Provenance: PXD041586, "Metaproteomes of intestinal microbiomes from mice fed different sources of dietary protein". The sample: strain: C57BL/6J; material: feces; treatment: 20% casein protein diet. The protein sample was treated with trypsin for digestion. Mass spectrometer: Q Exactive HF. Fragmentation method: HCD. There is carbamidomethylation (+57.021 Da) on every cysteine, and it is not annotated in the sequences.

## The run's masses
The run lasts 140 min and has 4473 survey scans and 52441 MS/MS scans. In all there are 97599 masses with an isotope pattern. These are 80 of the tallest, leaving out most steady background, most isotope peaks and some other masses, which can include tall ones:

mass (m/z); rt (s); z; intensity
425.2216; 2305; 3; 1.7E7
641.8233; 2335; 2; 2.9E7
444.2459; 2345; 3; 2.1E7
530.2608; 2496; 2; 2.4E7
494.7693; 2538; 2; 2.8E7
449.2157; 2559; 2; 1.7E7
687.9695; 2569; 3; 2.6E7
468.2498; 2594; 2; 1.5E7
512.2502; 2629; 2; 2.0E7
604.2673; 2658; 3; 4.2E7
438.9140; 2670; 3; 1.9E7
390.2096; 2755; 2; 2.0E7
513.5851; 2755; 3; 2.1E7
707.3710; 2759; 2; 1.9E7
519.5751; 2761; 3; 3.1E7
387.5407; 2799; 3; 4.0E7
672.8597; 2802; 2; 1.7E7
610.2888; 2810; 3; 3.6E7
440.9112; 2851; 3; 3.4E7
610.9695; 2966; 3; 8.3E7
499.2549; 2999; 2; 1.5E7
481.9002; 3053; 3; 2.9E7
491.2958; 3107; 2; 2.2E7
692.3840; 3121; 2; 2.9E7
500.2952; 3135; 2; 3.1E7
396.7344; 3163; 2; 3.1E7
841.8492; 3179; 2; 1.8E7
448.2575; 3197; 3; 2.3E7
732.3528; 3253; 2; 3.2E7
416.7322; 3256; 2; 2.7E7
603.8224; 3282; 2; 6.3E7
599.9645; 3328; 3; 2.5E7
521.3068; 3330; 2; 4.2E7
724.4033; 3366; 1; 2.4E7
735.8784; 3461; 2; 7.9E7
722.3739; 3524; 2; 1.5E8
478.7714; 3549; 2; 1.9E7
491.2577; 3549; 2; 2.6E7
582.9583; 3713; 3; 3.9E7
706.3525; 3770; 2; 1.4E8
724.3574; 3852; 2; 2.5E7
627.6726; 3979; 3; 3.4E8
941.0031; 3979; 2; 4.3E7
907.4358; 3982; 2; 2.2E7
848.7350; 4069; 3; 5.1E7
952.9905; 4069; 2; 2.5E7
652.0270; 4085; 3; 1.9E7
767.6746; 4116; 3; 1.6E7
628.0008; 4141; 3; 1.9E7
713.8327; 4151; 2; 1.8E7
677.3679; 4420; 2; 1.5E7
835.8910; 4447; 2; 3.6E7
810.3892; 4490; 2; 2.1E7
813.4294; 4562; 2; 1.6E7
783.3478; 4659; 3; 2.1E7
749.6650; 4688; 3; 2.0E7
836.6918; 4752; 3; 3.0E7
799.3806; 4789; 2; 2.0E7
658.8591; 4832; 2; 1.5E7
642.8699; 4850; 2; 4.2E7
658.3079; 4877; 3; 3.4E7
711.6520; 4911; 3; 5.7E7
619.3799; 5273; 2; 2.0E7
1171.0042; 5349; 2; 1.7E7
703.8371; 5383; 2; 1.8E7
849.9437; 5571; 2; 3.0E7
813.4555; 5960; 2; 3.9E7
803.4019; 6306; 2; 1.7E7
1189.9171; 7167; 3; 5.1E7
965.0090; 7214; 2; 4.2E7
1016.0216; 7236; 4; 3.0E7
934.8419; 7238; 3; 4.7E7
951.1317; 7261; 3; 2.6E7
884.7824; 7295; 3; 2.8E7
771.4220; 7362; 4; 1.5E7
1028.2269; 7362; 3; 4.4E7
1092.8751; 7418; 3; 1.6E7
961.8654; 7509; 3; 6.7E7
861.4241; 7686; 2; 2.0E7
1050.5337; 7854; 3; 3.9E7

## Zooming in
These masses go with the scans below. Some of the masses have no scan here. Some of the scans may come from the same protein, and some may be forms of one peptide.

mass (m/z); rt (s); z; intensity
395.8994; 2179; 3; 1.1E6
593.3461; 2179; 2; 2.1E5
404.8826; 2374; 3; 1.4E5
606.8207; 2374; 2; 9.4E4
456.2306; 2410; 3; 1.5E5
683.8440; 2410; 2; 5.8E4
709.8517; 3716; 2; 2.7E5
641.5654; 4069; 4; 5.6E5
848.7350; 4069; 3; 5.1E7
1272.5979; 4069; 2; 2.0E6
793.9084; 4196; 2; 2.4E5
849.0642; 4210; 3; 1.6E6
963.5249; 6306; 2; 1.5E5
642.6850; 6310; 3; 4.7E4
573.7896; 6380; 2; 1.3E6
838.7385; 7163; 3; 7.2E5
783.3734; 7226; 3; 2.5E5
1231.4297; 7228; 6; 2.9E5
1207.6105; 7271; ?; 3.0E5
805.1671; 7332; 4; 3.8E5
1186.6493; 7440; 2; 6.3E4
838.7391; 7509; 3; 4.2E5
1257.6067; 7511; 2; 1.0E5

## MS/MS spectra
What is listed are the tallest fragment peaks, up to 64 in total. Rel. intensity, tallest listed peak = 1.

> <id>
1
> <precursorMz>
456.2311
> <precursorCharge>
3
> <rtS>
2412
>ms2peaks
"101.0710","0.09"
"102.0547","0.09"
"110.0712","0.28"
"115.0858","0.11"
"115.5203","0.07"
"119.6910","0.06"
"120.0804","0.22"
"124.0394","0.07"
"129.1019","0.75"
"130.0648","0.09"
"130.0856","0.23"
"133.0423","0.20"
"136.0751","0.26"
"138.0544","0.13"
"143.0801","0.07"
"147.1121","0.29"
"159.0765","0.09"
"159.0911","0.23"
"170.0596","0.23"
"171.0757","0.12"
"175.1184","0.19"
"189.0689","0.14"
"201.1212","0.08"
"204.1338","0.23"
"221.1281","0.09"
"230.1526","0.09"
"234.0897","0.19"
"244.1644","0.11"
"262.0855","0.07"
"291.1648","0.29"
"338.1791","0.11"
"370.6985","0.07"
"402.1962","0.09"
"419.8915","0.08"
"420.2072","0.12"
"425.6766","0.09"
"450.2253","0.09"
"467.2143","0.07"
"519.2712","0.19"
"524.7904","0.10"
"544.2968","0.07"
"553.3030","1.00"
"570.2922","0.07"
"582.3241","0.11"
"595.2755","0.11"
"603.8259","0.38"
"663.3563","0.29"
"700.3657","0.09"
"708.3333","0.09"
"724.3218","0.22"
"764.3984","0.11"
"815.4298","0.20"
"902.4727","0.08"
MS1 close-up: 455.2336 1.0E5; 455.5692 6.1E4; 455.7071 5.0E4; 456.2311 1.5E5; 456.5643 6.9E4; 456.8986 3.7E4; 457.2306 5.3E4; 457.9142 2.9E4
Top candidate: CTGYRPIVESGK
Certainty: secure
Annotated peaks:
553.30 y10^2
129.10 y1-H2O
603.83 y11^2
147.11 y1
291.16 y3
136.08 immonium Y
130.09 y1-NH3
204.13 y2
133.04 a1
519.27 y5
234.09 a2
420.21 y4
524.79 y9^2
402.20 y4-H2O
159.08 int(TG)
102.05 immonium E
450.23 parent-H2O^3
262.09 b2
544.30 y10-H2O^2

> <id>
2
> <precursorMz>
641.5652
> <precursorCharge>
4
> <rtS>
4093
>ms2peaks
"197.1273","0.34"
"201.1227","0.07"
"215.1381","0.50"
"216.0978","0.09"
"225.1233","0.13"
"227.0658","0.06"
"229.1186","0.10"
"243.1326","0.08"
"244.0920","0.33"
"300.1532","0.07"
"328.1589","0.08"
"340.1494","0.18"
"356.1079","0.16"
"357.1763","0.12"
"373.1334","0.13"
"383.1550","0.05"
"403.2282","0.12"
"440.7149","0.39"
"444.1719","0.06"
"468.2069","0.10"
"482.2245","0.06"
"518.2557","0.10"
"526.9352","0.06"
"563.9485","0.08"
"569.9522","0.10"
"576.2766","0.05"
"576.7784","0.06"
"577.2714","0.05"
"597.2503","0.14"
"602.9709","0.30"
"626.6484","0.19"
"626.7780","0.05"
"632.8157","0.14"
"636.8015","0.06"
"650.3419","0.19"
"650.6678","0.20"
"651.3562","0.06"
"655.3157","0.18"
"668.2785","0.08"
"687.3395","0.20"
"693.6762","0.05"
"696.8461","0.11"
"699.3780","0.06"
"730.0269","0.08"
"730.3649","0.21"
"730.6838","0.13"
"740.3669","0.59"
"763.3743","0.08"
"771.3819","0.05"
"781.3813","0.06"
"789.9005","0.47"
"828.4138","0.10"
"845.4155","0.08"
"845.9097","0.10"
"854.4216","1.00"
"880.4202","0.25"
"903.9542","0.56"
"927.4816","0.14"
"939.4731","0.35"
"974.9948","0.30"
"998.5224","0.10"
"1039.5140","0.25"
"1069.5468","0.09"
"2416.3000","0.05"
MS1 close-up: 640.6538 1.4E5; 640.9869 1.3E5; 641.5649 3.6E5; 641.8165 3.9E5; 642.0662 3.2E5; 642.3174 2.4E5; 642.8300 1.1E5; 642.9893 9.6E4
Top candidate: EIDQEAAVEVSQLRDPQHDLDR
Certainty: secure
Annotated peaks:
854.42 y14^2
740.37 y12^2
903.95 y15^2
215.14 a2
789.90 y13^2
440.71 y7^2
939.47 y16^2
244.09 int(DQ)
974.99 y17^2
602.97 y15^3
1039.51 y18^2
880.42 y7
626.65 y16^3
340.15 b3-H2O
655.32 y5
597.25 b5-H2O
632.82 y10^2
373.13 int(DQE)
225.12 b2-H2O
403.23 y3
357.18 int(IDQ)
696.85 y11^2
468.21 b4-H2O
518.26 y4
229.12 int(ID)
569.95 y14^3
845.91 y14-NH3^2
216.10 int(SQ)
845.42 y14-H2O^2
668.28 b6-H2O
328.16 y5^2
243.13 b2
201.12 int(ID-CO)
300.15 int(AVE)
781.38 y13-NH3^2
576.78 y9^2 iso1
444.17 int(DQEA)
526.94 y13^3
576.28 y9^2

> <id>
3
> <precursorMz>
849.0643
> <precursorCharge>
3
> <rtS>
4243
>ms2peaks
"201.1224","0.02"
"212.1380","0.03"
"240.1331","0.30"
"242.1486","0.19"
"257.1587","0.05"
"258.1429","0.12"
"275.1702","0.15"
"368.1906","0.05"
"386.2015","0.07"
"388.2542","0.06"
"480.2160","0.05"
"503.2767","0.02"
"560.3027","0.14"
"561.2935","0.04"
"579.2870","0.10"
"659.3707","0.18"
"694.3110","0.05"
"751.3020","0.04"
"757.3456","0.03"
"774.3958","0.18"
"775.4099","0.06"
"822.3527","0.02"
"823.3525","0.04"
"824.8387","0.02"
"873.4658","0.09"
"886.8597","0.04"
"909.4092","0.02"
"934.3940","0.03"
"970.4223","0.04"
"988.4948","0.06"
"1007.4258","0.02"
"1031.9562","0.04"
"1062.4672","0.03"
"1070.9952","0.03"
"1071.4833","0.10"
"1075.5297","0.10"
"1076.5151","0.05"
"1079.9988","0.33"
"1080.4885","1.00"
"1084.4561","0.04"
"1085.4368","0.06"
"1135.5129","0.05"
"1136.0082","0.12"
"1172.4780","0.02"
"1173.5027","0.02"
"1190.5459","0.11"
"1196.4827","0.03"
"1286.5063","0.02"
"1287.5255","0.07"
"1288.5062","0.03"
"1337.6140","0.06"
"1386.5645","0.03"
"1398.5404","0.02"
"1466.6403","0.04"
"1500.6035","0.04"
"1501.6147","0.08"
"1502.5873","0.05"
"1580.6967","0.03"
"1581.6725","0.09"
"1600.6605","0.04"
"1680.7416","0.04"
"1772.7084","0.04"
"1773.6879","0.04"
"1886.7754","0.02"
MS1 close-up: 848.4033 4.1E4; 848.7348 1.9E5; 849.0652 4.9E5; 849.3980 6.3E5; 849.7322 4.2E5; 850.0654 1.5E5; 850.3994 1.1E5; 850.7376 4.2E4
Top candidate: GSLQPGTSHVN[Deamidated]EFDSDVDVGDLQK
Certainty: probable
Annotated peaks:
1080.49 y20^2
240.13 b3-H2O
242.15 int(LQ)
659.37 y6
774.40 y7
275.17 y2
560.30 y5
1136.01 b22^2
258.14 b3
1190.55 y11
1071.48 y20-H2O^2
579.29 int(PGTSHV)
1075.53 y10
873.47 y8
1581.67 y14
386.20 b4
388.25 y3
988.49 y9
1337.61 y12
1135.51 y21-H2O^2
368.19 b4-H2O
480.22 int(PGTSH)
257.16 y2-H2O
1031.96 y19^2
1680.74 y15
1466.64 y13
1062.47 b11-NH3
503.28 y4
909.41 y16^2
1886.78 b18
201.12 int(SL)

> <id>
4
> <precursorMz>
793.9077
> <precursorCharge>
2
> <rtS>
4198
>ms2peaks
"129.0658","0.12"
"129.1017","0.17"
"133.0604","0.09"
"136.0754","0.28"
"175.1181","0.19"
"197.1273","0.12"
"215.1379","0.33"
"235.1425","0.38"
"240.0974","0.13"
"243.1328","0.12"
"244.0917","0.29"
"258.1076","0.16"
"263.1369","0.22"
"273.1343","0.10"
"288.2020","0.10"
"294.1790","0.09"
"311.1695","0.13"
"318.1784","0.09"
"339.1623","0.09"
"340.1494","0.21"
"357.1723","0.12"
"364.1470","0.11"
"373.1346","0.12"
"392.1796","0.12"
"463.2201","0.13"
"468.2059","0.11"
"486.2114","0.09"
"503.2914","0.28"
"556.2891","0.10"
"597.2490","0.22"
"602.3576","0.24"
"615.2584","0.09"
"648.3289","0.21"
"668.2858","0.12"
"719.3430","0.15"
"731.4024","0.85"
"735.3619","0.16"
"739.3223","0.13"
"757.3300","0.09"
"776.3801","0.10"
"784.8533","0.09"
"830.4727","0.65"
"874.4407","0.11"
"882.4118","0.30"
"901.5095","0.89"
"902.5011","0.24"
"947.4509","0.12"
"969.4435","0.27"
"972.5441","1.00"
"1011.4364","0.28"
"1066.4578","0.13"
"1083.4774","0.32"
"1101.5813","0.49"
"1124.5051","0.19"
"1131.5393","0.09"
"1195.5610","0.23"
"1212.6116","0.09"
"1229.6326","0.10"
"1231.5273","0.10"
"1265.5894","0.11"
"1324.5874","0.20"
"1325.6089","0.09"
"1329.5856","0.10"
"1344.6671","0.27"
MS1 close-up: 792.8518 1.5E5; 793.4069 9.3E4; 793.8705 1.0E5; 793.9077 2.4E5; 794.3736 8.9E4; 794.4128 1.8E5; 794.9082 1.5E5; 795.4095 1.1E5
Top candidate: EIDQEAAVEVSQLR
Certainty: secure
Annotated peaks:
972.54 y9
901.51 y8
731.40 y6
830.47 y7
1101.58 y10
215.14 a2
244.09 int(DQ)
503.29 y4
1344.67 y12
602.36 y5
597.25 b5-H2O
340.15 b3-H2O
175.12 y1
258.11 int(QE)
739.32 b7-H2O
240.10 int(QE-H2O)
373.13 int(DQE)
668.29 b6-H2O
357.17 int(IDQ)
243.13 b2
468.21 b4-H2O
1229.63 y11
288.20 y2
757.33 b7
1212.61 y11-NH3
615.26 b5
486.21 b4

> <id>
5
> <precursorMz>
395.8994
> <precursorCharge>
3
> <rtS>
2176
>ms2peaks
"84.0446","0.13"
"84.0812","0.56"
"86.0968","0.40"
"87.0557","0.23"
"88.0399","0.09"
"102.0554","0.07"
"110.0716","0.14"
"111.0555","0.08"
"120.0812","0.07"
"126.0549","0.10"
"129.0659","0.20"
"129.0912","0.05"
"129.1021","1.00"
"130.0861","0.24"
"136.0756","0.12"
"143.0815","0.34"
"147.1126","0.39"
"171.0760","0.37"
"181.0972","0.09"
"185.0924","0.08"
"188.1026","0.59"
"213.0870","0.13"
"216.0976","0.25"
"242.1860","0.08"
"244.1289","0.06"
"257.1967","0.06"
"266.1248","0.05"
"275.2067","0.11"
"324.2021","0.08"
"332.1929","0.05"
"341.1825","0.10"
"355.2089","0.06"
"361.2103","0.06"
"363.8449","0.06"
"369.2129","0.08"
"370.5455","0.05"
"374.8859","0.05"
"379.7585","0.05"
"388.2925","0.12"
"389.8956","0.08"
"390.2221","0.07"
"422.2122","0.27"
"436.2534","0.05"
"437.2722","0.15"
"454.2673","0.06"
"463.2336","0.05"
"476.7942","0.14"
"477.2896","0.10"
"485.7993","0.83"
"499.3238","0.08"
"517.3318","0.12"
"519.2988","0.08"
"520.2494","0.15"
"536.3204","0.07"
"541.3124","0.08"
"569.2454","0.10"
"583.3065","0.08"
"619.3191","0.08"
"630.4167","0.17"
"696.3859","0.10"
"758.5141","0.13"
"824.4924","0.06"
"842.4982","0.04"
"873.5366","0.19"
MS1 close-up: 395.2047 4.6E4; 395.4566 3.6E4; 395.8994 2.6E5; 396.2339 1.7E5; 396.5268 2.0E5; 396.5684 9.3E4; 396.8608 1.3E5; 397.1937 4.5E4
Top candidate: TNPDKELLKK
Certainty: probable
Annotated peaks:
129.10 y1-H2O
485.80 y8^2
188.10 a2
84.08 immonium K-NH3
86.10 immonium L/I
147.11 y1
216.10 b2
130.09 y1-NH3
87.06 immonium N
873.54 y7
630.42 y5
437.27 y7^2
476.79 y8-H2O^2
84.04 immonium E-H2O
758.51 y6
388.29 y3
275.21 y2
341.18 int(PDK)
477.29 y8-NH3^2
88.04 immonium D
583.31 int(PDKEL)
389.90 parent-H2O^3
324.20 y8^3
390.22 parent-NH3^3
102.06 immonium E
257.20 y2-H2O
379.76 y6^2

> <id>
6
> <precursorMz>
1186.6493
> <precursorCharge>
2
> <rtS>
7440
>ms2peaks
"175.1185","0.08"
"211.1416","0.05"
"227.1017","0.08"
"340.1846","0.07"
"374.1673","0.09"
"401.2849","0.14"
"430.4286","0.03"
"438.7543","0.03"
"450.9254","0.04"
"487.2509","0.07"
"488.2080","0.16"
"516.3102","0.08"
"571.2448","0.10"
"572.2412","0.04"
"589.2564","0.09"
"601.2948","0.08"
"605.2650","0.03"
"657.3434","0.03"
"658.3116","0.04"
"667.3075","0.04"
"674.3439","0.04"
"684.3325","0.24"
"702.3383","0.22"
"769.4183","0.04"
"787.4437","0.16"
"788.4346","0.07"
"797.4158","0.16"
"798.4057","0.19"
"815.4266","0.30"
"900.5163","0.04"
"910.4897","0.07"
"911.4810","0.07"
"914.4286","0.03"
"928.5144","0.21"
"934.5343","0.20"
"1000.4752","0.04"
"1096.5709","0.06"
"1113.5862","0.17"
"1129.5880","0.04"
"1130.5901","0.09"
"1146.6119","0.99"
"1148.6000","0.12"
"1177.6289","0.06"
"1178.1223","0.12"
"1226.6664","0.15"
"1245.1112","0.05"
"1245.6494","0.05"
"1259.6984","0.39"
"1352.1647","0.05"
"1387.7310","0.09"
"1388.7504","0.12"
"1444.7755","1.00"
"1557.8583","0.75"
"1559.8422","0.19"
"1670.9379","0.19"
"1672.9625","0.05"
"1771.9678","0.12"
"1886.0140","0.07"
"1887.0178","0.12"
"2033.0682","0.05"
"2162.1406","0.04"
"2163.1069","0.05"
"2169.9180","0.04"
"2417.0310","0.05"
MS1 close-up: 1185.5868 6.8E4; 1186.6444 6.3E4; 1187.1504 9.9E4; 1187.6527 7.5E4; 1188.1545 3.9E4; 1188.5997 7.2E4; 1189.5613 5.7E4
Top candidate: IPEFNTIIGQLPDFSAIDLIR
Certainty: secure
Annotated peaks:
1444.78 y13
1146.61 y10
1557.86 y14
1259.70 y11
815.43 b7
684.33 b6-H2O
702.34 b6
928.51 b8
934.53 y8
1670.94 y15
798.41 b7-NH3
1113.59 b10
488.21 int(PEFN)
797.42 b7-H2O
1226.67 b11
401.28 y3
1771.97 y16
1887.02 y17 iso1
1178.12 parent-NH3^2
1387.73 y12
589.26 int(PEFNT)
374.17 int(PEF)
516.31 y4
601.29 b5
227.10 int(PE)
175.12 y1
487.25 b4
911.48 b8-NH3
1886.01 y17
340.18 b3
910.49 b8-H2O
1096.57 b10-NH3
1177.63 parent-H2O^2
2033.07 y18
211.14 b2
2162.14 y19
674.34 a6
900.52 a8
1129.59 y10-NH3

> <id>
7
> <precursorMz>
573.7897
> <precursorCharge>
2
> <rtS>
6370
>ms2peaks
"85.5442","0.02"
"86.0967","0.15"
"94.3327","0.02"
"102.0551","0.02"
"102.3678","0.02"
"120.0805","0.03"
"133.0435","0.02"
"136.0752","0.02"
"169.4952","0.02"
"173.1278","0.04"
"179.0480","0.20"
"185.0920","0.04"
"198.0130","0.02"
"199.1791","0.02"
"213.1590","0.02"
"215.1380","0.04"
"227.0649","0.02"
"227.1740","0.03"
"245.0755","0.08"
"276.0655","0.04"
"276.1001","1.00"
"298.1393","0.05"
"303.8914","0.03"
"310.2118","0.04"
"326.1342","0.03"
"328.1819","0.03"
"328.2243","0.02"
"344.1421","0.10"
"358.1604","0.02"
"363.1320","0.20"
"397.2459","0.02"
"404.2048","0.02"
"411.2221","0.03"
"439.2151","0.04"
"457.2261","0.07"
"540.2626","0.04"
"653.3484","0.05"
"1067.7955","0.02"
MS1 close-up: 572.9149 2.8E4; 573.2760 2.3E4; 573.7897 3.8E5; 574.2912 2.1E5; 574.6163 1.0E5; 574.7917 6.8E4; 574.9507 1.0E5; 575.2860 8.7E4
Top candidate: EDVLLTLSPC
Certainty: secure
Annotated peaks:
276.10 y2
179.05 y1
363.13 y3
86.10 immonium L/I
344.14 b3
245.08 b2
457.23 b4
653.35 b6-H2O
215.14 int(LT)
185.09 int(SP)
439.22 b4-H2O
310.21 int(LLT-H2O)
326.13 b3-H2O
227.17 int(LL)
227.06 b2-H2O
199.18 int(LL-CO)
328.22 int(LLT)
133.04 immonium C(cam)
102.06 a1
213.16 int(VL)

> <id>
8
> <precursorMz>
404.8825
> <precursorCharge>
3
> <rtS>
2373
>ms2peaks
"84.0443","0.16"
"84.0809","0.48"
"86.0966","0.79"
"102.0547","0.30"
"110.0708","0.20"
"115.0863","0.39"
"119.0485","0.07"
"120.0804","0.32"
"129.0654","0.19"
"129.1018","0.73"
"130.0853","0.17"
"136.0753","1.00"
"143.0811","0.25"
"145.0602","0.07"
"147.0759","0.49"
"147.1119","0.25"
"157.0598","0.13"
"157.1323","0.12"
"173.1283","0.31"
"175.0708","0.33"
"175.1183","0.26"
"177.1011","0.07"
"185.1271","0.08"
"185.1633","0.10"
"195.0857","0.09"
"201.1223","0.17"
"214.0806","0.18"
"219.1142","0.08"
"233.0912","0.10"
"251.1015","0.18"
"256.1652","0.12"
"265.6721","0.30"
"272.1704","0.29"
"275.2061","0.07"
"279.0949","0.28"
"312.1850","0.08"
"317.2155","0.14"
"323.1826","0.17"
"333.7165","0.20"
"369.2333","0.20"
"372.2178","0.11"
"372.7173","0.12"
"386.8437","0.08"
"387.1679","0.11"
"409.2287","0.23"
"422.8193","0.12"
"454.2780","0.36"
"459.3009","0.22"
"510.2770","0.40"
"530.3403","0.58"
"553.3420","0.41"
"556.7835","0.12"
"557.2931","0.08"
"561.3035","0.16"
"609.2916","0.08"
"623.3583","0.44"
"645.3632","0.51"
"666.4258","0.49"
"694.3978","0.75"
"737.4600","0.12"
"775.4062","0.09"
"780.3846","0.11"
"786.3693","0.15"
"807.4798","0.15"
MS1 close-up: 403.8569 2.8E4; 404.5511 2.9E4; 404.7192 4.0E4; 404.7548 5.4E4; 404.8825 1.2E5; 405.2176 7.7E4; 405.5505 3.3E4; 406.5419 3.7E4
Top candidate: SSGSSLALTHPR
Certainty: secure
Annotated peaks:
86.10 immonium L/I
694.40 y6
147.08 a2
623.36 y5
510.28 y4
175.07 b2
272.17 y2
175.12 y1
409.23 y3
110.07 immonium H
214.08 b3-H2O
807.48 y7
157.06 b2-H2O
312.19 y5^2

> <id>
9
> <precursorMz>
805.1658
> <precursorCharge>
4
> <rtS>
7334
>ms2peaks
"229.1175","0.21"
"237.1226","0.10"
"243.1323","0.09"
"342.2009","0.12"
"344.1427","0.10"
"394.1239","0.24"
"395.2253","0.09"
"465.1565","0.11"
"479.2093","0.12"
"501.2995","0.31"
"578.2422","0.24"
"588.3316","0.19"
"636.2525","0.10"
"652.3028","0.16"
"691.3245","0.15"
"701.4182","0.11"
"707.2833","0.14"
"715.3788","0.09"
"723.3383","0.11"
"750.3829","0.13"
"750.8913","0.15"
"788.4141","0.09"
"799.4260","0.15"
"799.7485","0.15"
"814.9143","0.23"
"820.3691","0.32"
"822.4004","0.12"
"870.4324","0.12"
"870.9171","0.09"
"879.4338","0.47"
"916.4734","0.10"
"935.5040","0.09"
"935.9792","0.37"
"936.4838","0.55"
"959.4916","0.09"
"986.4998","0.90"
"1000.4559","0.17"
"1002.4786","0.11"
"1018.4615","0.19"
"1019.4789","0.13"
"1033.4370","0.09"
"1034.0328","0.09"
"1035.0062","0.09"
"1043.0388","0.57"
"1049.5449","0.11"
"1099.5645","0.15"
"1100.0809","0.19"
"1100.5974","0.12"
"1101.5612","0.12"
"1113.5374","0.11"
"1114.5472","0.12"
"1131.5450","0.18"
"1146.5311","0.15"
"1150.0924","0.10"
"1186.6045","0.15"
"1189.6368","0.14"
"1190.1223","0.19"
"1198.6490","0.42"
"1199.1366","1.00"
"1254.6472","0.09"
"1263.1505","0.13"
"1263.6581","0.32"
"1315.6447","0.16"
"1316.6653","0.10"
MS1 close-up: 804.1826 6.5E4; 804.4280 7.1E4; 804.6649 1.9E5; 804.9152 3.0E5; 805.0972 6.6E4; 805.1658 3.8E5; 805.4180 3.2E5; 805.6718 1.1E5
Top candidate: IAYDDIEPTIITIEEALEHNSFLSPEKK with an M+2 precursor
Certainty: secure
Annotated peaks:
986.50 y17^2
1043.04 y18^2
936.48 y16^2 iso1
879.43 y15^2
1198.65 y21^2
935.98 y16^2
820.37 b7
1263.66 y22^2 iso1
501.30 y4
578.24 b5
394.12 int(YDD)
814.91 y14^2
229.12 int(DI)
1018.46 b9
588.33 y5
1190.12 y21-NH3^2
1131.55 b10
1000.46 b9-H2O
1315.64 y11
1186.60 y10
1099.56 y19^2
691.32 b6
750.89 y13^2 iso1
799.43 y21^3
1189.64 y21-H2O^2
1263.15 y22^2
750.38 y13^2
1114.55 b10-H2O iso1
342.20 y6-H2O^2
870.43 y15-H2O^2
1049.54 y9
465.16 int(AYDD)
701.42 y6
1113.54 b10-H2O
344.14 int(DDI)
1150.09 y20^2
243.13 int(IE)
1034.03 y18-H2O^2
870.92 y15-NH3^2
1254.65 y22-NH3^2
935.50 y8

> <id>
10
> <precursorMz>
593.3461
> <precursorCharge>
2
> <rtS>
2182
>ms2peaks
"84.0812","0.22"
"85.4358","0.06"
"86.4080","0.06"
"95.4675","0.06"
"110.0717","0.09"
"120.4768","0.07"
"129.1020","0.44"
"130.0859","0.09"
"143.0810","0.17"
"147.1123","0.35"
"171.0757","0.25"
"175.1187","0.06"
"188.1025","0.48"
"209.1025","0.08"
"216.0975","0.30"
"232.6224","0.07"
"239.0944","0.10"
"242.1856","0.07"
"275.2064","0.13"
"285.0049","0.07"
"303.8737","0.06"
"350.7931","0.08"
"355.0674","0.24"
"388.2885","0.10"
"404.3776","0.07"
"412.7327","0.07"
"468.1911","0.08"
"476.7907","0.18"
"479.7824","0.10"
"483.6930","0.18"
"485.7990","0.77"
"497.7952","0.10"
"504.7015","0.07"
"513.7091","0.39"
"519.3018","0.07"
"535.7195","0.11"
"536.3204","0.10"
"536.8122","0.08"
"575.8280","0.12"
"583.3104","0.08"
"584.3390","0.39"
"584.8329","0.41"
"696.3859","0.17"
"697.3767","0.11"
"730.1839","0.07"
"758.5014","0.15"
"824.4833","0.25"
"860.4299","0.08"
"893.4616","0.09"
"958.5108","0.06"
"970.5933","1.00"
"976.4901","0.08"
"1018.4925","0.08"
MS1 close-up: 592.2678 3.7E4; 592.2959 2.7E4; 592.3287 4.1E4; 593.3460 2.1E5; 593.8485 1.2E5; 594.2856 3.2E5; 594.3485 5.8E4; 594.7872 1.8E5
The same neutral mass as scan 5, at another charge and at about the same time. Shared peaks include scan 5's b2, y1, y2, y3 and y8^2.
Top candidate: TNPDKELLKK
Certainty: secure
Annotated peaks:
970.59 y8
485.80 y8^2
188.10 a2
129.10 y1-H2O
584.83 parent-NH3^2
584.34 parent-H2O^2
147.11 y1
216.10 b2
84.08 immonium K-NH3
476.79 y8-H2O^2
696.39 int(PDKELL)
275.21 y2
388.29 y3
130.09 y1-NH3
893.46 b8-H2O
583.31 int(PDKEL)
242.19 int(LK)

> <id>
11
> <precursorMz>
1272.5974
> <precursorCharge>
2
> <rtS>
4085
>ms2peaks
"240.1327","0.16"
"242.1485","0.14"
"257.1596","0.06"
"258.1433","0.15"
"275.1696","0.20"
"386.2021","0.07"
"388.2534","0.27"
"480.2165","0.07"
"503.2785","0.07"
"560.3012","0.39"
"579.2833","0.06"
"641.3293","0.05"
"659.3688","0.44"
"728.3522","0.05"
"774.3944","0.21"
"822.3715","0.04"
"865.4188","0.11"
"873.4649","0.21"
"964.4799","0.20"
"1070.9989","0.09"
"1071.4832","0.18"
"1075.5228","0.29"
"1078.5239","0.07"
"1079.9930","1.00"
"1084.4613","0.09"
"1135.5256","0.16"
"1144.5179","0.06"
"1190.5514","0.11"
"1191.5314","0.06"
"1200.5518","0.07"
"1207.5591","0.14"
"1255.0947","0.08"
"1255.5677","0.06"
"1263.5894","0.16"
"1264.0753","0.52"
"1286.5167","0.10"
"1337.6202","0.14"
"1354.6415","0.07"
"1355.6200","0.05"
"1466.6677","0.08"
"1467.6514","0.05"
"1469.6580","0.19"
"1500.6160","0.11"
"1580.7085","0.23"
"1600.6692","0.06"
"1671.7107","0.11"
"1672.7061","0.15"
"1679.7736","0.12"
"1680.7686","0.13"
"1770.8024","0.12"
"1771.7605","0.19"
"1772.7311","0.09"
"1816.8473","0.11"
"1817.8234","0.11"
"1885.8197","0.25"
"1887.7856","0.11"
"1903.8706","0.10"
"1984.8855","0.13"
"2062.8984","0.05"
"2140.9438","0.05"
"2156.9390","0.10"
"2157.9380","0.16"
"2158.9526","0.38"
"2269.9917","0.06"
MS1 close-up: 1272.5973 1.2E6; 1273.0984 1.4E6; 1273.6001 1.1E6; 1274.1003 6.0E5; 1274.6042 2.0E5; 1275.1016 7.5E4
Against scan 3, this peptide measures about 0.99 Da lighter. The peaks in common include scan 3's y5, y6, y7, y8, y10, y11, y12 and y13. Moved by the same mass, divided by the ion's charge: that scan's b18 to 1885.82, b22^2 to 1135.53, y14 to 1580.71, y15 to 1679.77, y20^2 to 1079.99.
Top candidate: GSLQPGTSHVNEFDSDVDVGDLQK
Certainty: secure
Annotated peaks:
1079.99 y20^2
1264.08 parent-NH3^2
659.37 y6
560.30 y5
2158.95 y20
1075.52 y10
388.25 y3
1885.82 b18
1580.71 y14
774.39 y7
873.46 y8
964.48 b10
275.17 y2
1469.66 b14
1071.48 y20-NH3^2
1263.59 parent-H2O^2
2157.94 b21 iso1
1135.53 b22^2
240.13 b3-H2O
258.14 b3
1672.71 b16 iso1
242.15 int(LQ)
1337.62 y12
1207.56 b12
1984.89 b19
1680.77 y15 iso1
1770.80 b17
1679.77 y15
1190.55 y11
1671.71 b16
1816.85 y16
865.42 b9
1903.87 y17
2156.94 b21
1071.00 y20-H2O^2
1466.67 y13
1354.64 b13
1200.55 y22^2
1078.52 b11
480.22 int(HVNE)
503.28 y4
386.20 b4
2269.99 b22
257.16 y2-H2O
579.28 int(PGTSHV)
641.33 b7
2140.94 y20-H2O
728.35 b8

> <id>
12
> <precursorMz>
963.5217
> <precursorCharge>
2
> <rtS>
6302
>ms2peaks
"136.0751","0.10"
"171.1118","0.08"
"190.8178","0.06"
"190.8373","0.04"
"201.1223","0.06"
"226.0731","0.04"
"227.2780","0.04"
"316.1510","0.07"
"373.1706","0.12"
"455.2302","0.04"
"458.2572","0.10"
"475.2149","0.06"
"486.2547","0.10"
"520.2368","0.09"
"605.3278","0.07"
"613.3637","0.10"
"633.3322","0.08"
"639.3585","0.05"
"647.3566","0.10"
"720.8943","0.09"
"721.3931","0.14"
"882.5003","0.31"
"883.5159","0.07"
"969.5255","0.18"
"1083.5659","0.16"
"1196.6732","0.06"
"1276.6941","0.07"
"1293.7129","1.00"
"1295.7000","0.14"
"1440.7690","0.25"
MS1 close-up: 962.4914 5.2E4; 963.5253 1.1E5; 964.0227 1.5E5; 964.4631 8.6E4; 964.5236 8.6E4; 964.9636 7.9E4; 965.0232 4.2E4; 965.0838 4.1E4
Top candidate: GLSDIFPLNSPATPEVIR
Certainty: secure
Annotated peaks:
1293.71 y12
882.50 y8
1440.77 y13
969.53 y9
1083.57 y10
721.39 y13^2 iso1
373.17 b4
458.26 a5
613.36 y5
486.25 b5
647.36 y12^2
720.89 y13^2
171.11 b2
316.15 int(LSD)
1276.69 y12-NH3
201.12 int(LS)
1196.67 y11

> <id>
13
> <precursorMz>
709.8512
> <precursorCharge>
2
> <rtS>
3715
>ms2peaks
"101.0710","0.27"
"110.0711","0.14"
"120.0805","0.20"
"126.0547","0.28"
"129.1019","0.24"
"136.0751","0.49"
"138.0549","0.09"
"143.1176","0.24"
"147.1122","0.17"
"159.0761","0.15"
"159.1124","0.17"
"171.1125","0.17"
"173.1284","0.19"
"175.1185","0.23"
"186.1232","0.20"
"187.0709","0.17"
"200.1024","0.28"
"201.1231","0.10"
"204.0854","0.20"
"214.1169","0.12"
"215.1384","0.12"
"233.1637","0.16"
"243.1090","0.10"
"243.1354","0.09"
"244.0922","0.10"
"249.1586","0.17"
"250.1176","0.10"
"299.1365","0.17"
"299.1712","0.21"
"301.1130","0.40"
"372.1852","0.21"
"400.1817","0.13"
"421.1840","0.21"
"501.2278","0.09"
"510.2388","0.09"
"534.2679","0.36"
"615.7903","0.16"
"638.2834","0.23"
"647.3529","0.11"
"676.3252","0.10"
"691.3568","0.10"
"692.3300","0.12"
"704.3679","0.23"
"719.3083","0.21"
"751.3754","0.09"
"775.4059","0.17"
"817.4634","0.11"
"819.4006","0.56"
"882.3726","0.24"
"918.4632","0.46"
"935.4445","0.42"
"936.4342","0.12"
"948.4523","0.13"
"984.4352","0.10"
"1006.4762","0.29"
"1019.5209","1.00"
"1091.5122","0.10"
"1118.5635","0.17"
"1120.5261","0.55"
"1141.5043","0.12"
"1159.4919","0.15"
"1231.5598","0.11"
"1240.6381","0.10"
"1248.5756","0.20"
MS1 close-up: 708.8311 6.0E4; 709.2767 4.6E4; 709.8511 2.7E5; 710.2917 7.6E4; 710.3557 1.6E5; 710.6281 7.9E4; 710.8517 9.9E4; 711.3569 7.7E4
Top candidate: AVQNACQILMDR
Certainty: secure
Annotated peaks:
1120.53 y9
935.44 y7
534.27 y4
1006.48 y8
101.07 immonium Q
143.12 a2
175.12 y1
421.18 y3
299.17 b3
1248.58 y10
775.41 y6
171.11 b2
615.79 y10-H2O^2
647.35 y5
1231.56 y10-NH3

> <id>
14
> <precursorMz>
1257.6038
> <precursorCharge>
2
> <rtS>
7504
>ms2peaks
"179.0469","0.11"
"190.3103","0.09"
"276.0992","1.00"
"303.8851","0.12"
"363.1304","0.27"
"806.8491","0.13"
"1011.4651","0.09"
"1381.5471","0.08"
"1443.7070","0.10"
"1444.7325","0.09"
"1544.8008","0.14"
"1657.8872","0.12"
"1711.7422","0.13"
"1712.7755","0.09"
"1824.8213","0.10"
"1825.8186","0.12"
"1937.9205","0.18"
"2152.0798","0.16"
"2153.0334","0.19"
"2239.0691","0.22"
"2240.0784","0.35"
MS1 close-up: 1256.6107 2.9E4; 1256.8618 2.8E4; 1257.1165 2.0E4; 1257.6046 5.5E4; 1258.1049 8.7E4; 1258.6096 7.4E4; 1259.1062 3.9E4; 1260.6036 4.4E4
Compared with scan 7, the neutral mass is about 1367.63 Da heavier. Shared peaks include scan 7's y1, y2 and y3. Shifted by that mass: that scan's b3 to 1711.74 (b14 here), b4 to 1824.82 (b15 here).
Top candidate: VFNFCSQETVREDVLLTLSPC
Certainty: probable
Annotated peaks:
276.10 y2
2240.08 b19 iso1
363.13 y3
2239.07 b19
1937.92 b16
2152.08 b18
1711.74 b14
806.85 b13^2
1825.82 b15 iso1
179.05 y1
1824.82 b15
1011.47 b17-NH3^2

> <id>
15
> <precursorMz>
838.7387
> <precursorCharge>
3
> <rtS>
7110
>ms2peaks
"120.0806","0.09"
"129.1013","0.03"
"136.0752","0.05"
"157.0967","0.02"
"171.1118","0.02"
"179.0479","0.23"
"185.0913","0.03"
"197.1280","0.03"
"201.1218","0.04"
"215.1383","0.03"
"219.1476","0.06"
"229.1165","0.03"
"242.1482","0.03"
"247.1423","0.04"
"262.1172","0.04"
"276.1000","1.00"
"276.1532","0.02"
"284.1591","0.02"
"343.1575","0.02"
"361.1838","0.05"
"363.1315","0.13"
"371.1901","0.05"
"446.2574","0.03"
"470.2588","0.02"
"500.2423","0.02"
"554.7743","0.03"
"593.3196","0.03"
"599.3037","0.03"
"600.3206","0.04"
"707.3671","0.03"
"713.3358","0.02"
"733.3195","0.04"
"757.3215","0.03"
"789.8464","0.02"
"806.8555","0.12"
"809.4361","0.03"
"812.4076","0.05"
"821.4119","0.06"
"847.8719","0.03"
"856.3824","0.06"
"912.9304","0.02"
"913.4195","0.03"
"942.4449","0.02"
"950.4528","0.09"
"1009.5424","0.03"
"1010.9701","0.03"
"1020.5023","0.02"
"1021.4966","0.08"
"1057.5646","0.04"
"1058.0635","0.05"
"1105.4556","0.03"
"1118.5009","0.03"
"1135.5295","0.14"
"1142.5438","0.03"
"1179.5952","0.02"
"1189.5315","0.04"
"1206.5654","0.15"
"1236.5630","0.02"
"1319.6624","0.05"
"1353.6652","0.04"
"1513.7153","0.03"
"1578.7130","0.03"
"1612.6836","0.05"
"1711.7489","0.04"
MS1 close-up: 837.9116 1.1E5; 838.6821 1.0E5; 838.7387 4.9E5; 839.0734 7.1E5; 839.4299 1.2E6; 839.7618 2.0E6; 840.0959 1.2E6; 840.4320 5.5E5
The same neutral mass as scan 14, in a different charge state, but 7 min earlier. The peaks in common include that scan's b13^2, b14, y1, y2 and y3.
Top candidate: VFNFCSQETVREDVLLTLSPC
Certainty: probable
Annotated peaks:
276.10 y2
179.05 y1
363.13 y3
806.86 b13^2
120.08 immonium F
219.15 a2
856.38 b14^2
361.18 b3
1612.68 b13
247.14 b2
201.12 int(TV)
262.12 int(FN)
1711.75 b14
215.14 int(LT)
847.87 b14-NH3^2
185.09 int(SP)
1010.97 b17-H2O^2
197.13 int(LT-H2O)
157.10 int(SP-CO)
912.93 b15^2
500.24 int(VRED)

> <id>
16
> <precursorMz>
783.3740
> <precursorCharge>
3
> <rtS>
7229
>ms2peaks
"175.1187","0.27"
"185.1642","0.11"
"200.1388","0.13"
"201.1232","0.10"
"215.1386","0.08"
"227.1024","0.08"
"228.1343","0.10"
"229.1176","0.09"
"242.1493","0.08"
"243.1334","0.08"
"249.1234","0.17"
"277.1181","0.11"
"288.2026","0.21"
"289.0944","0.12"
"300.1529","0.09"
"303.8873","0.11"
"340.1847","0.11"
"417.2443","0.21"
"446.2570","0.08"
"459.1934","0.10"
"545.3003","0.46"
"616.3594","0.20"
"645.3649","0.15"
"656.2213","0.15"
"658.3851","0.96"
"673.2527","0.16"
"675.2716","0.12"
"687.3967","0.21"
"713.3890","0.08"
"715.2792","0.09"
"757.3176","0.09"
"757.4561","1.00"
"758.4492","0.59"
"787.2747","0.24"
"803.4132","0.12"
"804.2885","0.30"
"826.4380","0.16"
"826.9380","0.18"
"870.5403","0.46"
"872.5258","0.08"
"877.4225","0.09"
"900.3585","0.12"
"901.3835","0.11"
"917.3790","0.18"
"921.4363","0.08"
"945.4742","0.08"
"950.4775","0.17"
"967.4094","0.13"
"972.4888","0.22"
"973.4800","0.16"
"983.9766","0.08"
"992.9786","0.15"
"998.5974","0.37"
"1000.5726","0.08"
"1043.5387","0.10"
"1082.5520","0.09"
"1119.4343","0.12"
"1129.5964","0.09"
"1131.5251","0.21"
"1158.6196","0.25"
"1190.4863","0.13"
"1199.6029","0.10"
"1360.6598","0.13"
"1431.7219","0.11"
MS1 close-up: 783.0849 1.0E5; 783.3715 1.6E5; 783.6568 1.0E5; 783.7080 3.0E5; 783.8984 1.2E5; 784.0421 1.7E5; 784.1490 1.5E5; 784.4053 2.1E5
Top candidate: QWDDQMLSDACQLVLQEIR
Certainty: secure
Annotated peaks:
757.46 y6
658.39 y5
870.54 y7
545.30 y4
998.60 y8
804.29 b6
175.12 y1
1158.62 y9
787.27 b6-NH3
417.24 y3
288.20 y2
917.38 b7
673.25 b5
656.22 b5-NH3
1190.49 b10
1119.43 b9
289.09 int(CQ)
900.36 b7-NH3
1431.72 y12
201.12 int(LS)
215.14 int(EI-CO)
243.13 int(EI)
242.15 int(QL)

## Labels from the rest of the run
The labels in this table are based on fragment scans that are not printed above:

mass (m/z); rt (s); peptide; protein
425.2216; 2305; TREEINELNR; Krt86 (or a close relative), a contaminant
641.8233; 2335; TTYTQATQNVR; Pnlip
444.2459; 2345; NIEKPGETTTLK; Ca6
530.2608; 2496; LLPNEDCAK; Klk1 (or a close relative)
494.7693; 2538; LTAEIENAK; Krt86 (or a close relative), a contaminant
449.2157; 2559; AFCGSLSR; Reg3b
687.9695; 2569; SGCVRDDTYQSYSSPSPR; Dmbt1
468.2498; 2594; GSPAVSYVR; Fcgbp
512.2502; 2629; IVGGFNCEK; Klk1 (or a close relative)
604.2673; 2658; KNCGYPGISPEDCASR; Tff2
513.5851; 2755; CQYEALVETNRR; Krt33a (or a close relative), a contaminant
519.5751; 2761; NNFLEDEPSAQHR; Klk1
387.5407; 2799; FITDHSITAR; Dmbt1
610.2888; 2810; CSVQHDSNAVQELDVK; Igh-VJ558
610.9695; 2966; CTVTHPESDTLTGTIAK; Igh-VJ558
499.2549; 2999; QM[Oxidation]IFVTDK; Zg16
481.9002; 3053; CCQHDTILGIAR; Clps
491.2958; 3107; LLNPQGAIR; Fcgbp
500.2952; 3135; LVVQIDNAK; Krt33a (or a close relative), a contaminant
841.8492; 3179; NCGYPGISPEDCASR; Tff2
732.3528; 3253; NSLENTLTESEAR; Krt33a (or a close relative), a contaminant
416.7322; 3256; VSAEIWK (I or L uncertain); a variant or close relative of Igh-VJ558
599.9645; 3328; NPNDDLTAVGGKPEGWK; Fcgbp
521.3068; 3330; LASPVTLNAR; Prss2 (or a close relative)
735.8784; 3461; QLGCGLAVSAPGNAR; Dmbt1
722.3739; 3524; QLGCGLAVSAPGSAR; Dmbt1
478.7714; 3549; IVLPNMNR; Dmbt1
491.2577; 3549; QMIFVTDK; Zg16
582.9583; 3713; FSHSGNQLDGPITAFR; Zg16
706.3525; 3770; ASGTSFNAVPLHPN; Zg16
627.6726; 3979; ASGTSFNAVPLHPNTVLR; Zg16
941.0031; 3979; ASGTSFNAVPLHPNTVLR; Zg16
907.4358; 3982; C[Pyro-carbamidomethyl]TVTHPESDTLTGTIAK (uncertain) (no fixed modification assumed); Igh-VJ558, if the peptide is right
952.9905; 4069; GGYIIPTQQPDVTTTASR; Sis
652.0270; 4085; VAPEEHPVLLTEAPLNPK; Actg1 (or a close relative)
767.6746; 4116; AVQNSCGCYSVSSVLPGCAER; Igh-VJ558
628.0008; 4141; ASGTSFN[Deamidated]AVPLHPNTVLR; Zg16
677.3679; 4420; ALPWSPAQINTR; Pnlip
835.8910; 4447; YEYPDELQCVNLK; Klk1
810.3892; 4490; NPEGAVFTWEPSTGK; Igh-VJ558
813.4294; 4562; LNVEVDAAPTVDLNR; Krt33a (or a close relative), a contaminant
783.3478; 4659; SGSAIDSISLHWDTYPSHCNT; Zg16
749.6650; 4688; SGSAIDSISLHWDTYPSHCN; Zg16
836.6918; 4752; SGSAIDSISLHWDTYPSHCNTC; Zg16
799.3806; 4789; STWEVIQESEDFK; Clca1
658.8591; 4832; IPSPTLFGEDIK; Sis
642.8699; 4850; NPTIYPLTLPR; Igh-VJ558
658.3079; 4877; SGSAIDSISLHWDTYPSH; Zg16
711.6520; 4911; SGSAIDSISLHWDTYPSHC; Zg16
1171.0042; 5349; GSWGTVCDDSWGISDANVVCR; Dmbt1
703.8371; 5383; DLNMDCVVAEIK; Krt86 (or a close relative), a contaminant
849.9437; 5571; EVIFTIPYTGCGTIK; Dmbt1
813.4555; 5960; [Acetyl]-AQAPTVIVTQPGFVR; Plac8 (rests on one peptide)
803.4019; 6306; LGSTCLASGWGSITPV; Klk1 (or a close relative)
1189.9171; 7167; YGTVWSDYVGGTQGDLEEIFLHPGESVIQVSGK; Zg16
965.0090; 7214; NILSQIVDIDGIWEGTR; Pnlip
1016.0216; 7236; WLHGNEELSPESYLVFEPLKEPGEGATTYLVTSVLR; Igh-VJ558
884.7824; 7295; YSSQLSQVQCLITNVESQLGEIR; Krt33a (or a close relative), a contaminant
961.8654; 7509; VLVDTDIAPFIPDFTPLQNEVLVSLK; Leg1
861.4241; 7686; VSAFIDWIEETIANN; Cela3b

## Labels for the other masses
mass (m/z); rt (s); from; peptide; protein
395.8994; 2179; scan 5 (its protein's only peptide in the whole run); TNPDKELLKK; Protein TIC110, chloroplastic (A0A9D5AI60) (rests on one peptide)
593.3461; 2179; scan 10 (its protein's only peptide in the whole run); TNPDKELLKK; Protein TIC110, chloroplastic (A0A9D5AI60) (rests on one peptide)
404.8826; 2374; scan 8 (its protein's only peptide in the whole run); SSGSSLALTHPR; Slc37a2 (rests on one peptide)
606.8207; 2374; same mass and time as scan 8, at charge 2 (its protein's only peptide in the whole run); SSGSSLALTHPR; Slc37a2 (rests on one peptide)
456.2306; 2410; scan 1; CTGYRPIVESGK; Aox4
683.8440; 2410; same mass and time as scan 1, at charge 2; CTGYRPIVESGK; Aox4
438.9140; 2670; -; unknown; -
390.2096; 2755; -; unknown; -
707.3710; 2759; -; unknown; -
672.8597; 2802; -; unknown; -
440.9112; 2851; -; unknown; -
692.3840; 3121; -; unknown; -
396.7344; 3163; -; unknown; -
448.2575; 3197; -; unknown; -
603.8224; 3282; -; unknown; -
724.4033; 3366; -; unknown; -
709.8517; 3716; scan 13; AVQNACQILMDR; Aox4
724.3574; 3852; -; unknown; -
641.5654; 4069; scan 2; EIDQEAAVEVSQLRDPQHDLDR; Uqcrfs1
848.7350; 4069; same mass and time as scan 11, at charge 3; GSLQPGTSHVNEFDSDVDVGDLQK; Pnlip
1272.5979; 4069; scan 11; GSLQPGTSHVNEFDSDVDVGDLQK; Pnlip
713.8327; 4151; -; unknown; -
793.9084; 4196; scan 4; EIDQEAAVEVSQLR; Uqcrfs1
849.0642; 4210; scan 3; GSLQPGTSHVN[Deamidated]EFDSDVDVGDLQK; Pnlip
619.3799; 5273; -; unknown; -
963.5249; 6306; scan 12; GLSDIFPLNSPATPEVIR; Aox4
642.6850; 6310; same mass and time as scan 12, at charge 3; GLSDIFPLNSPATPEVIR; Aox4
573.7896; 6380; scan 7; EDVLLTLSPC; Pnlip
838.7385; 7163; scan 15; VFNFCSQETVREDVLLTLSPC; Pnlip
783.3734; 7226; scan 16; QWDDQMLSDACQLVLQEIR; Aox4
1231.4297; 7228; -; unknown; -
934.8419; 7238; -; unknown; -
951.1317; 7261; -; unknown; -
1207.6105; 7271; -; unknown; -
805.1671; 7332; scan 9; IAYDDIEPTIITIEEALEHNSFLSPEKK with an M+2 precursor; Aox4
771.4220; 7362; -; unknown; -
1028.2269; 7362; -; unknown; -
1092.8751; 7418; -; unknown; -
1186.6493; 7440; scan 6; IPEFNTIIGQLPDFSAIDLIR; Mep1a
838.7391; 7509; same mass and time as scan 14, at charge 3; VFNFCSQETVREDVLLTLSPC; Pnlip
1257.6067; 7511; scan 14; VFNFCSQETVREDVLLTLSPC; Pnlip
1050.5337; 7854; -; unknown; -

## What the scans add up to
- Scans 1, 9, 12, 13 and 16: 5 peptides of Aldehyde oxidase 4 (Aox4, Q3TYQ9, Mus musculus). These scans cover residues 154-165, 486-504, 693-720, 1096-1107 and 1292-1309 of its 1336 residues.
- Scans 2 and 4: 2 peptides of Cytochrome b-c1 complex subunit Rieske, mitochondrial (Uqcrfs1, Q9CR68, Mus musculus). These scans cover residues 183-204 of its 274 residues.
- Scans 3, 7, 11, 14 and 15: 3 peptides of Pancreatic triacylglycerol lipase (Pnlip, Q6P8U6, Mus musculus). These scans cover residues 391-414 and 445-465 of its 465 residues.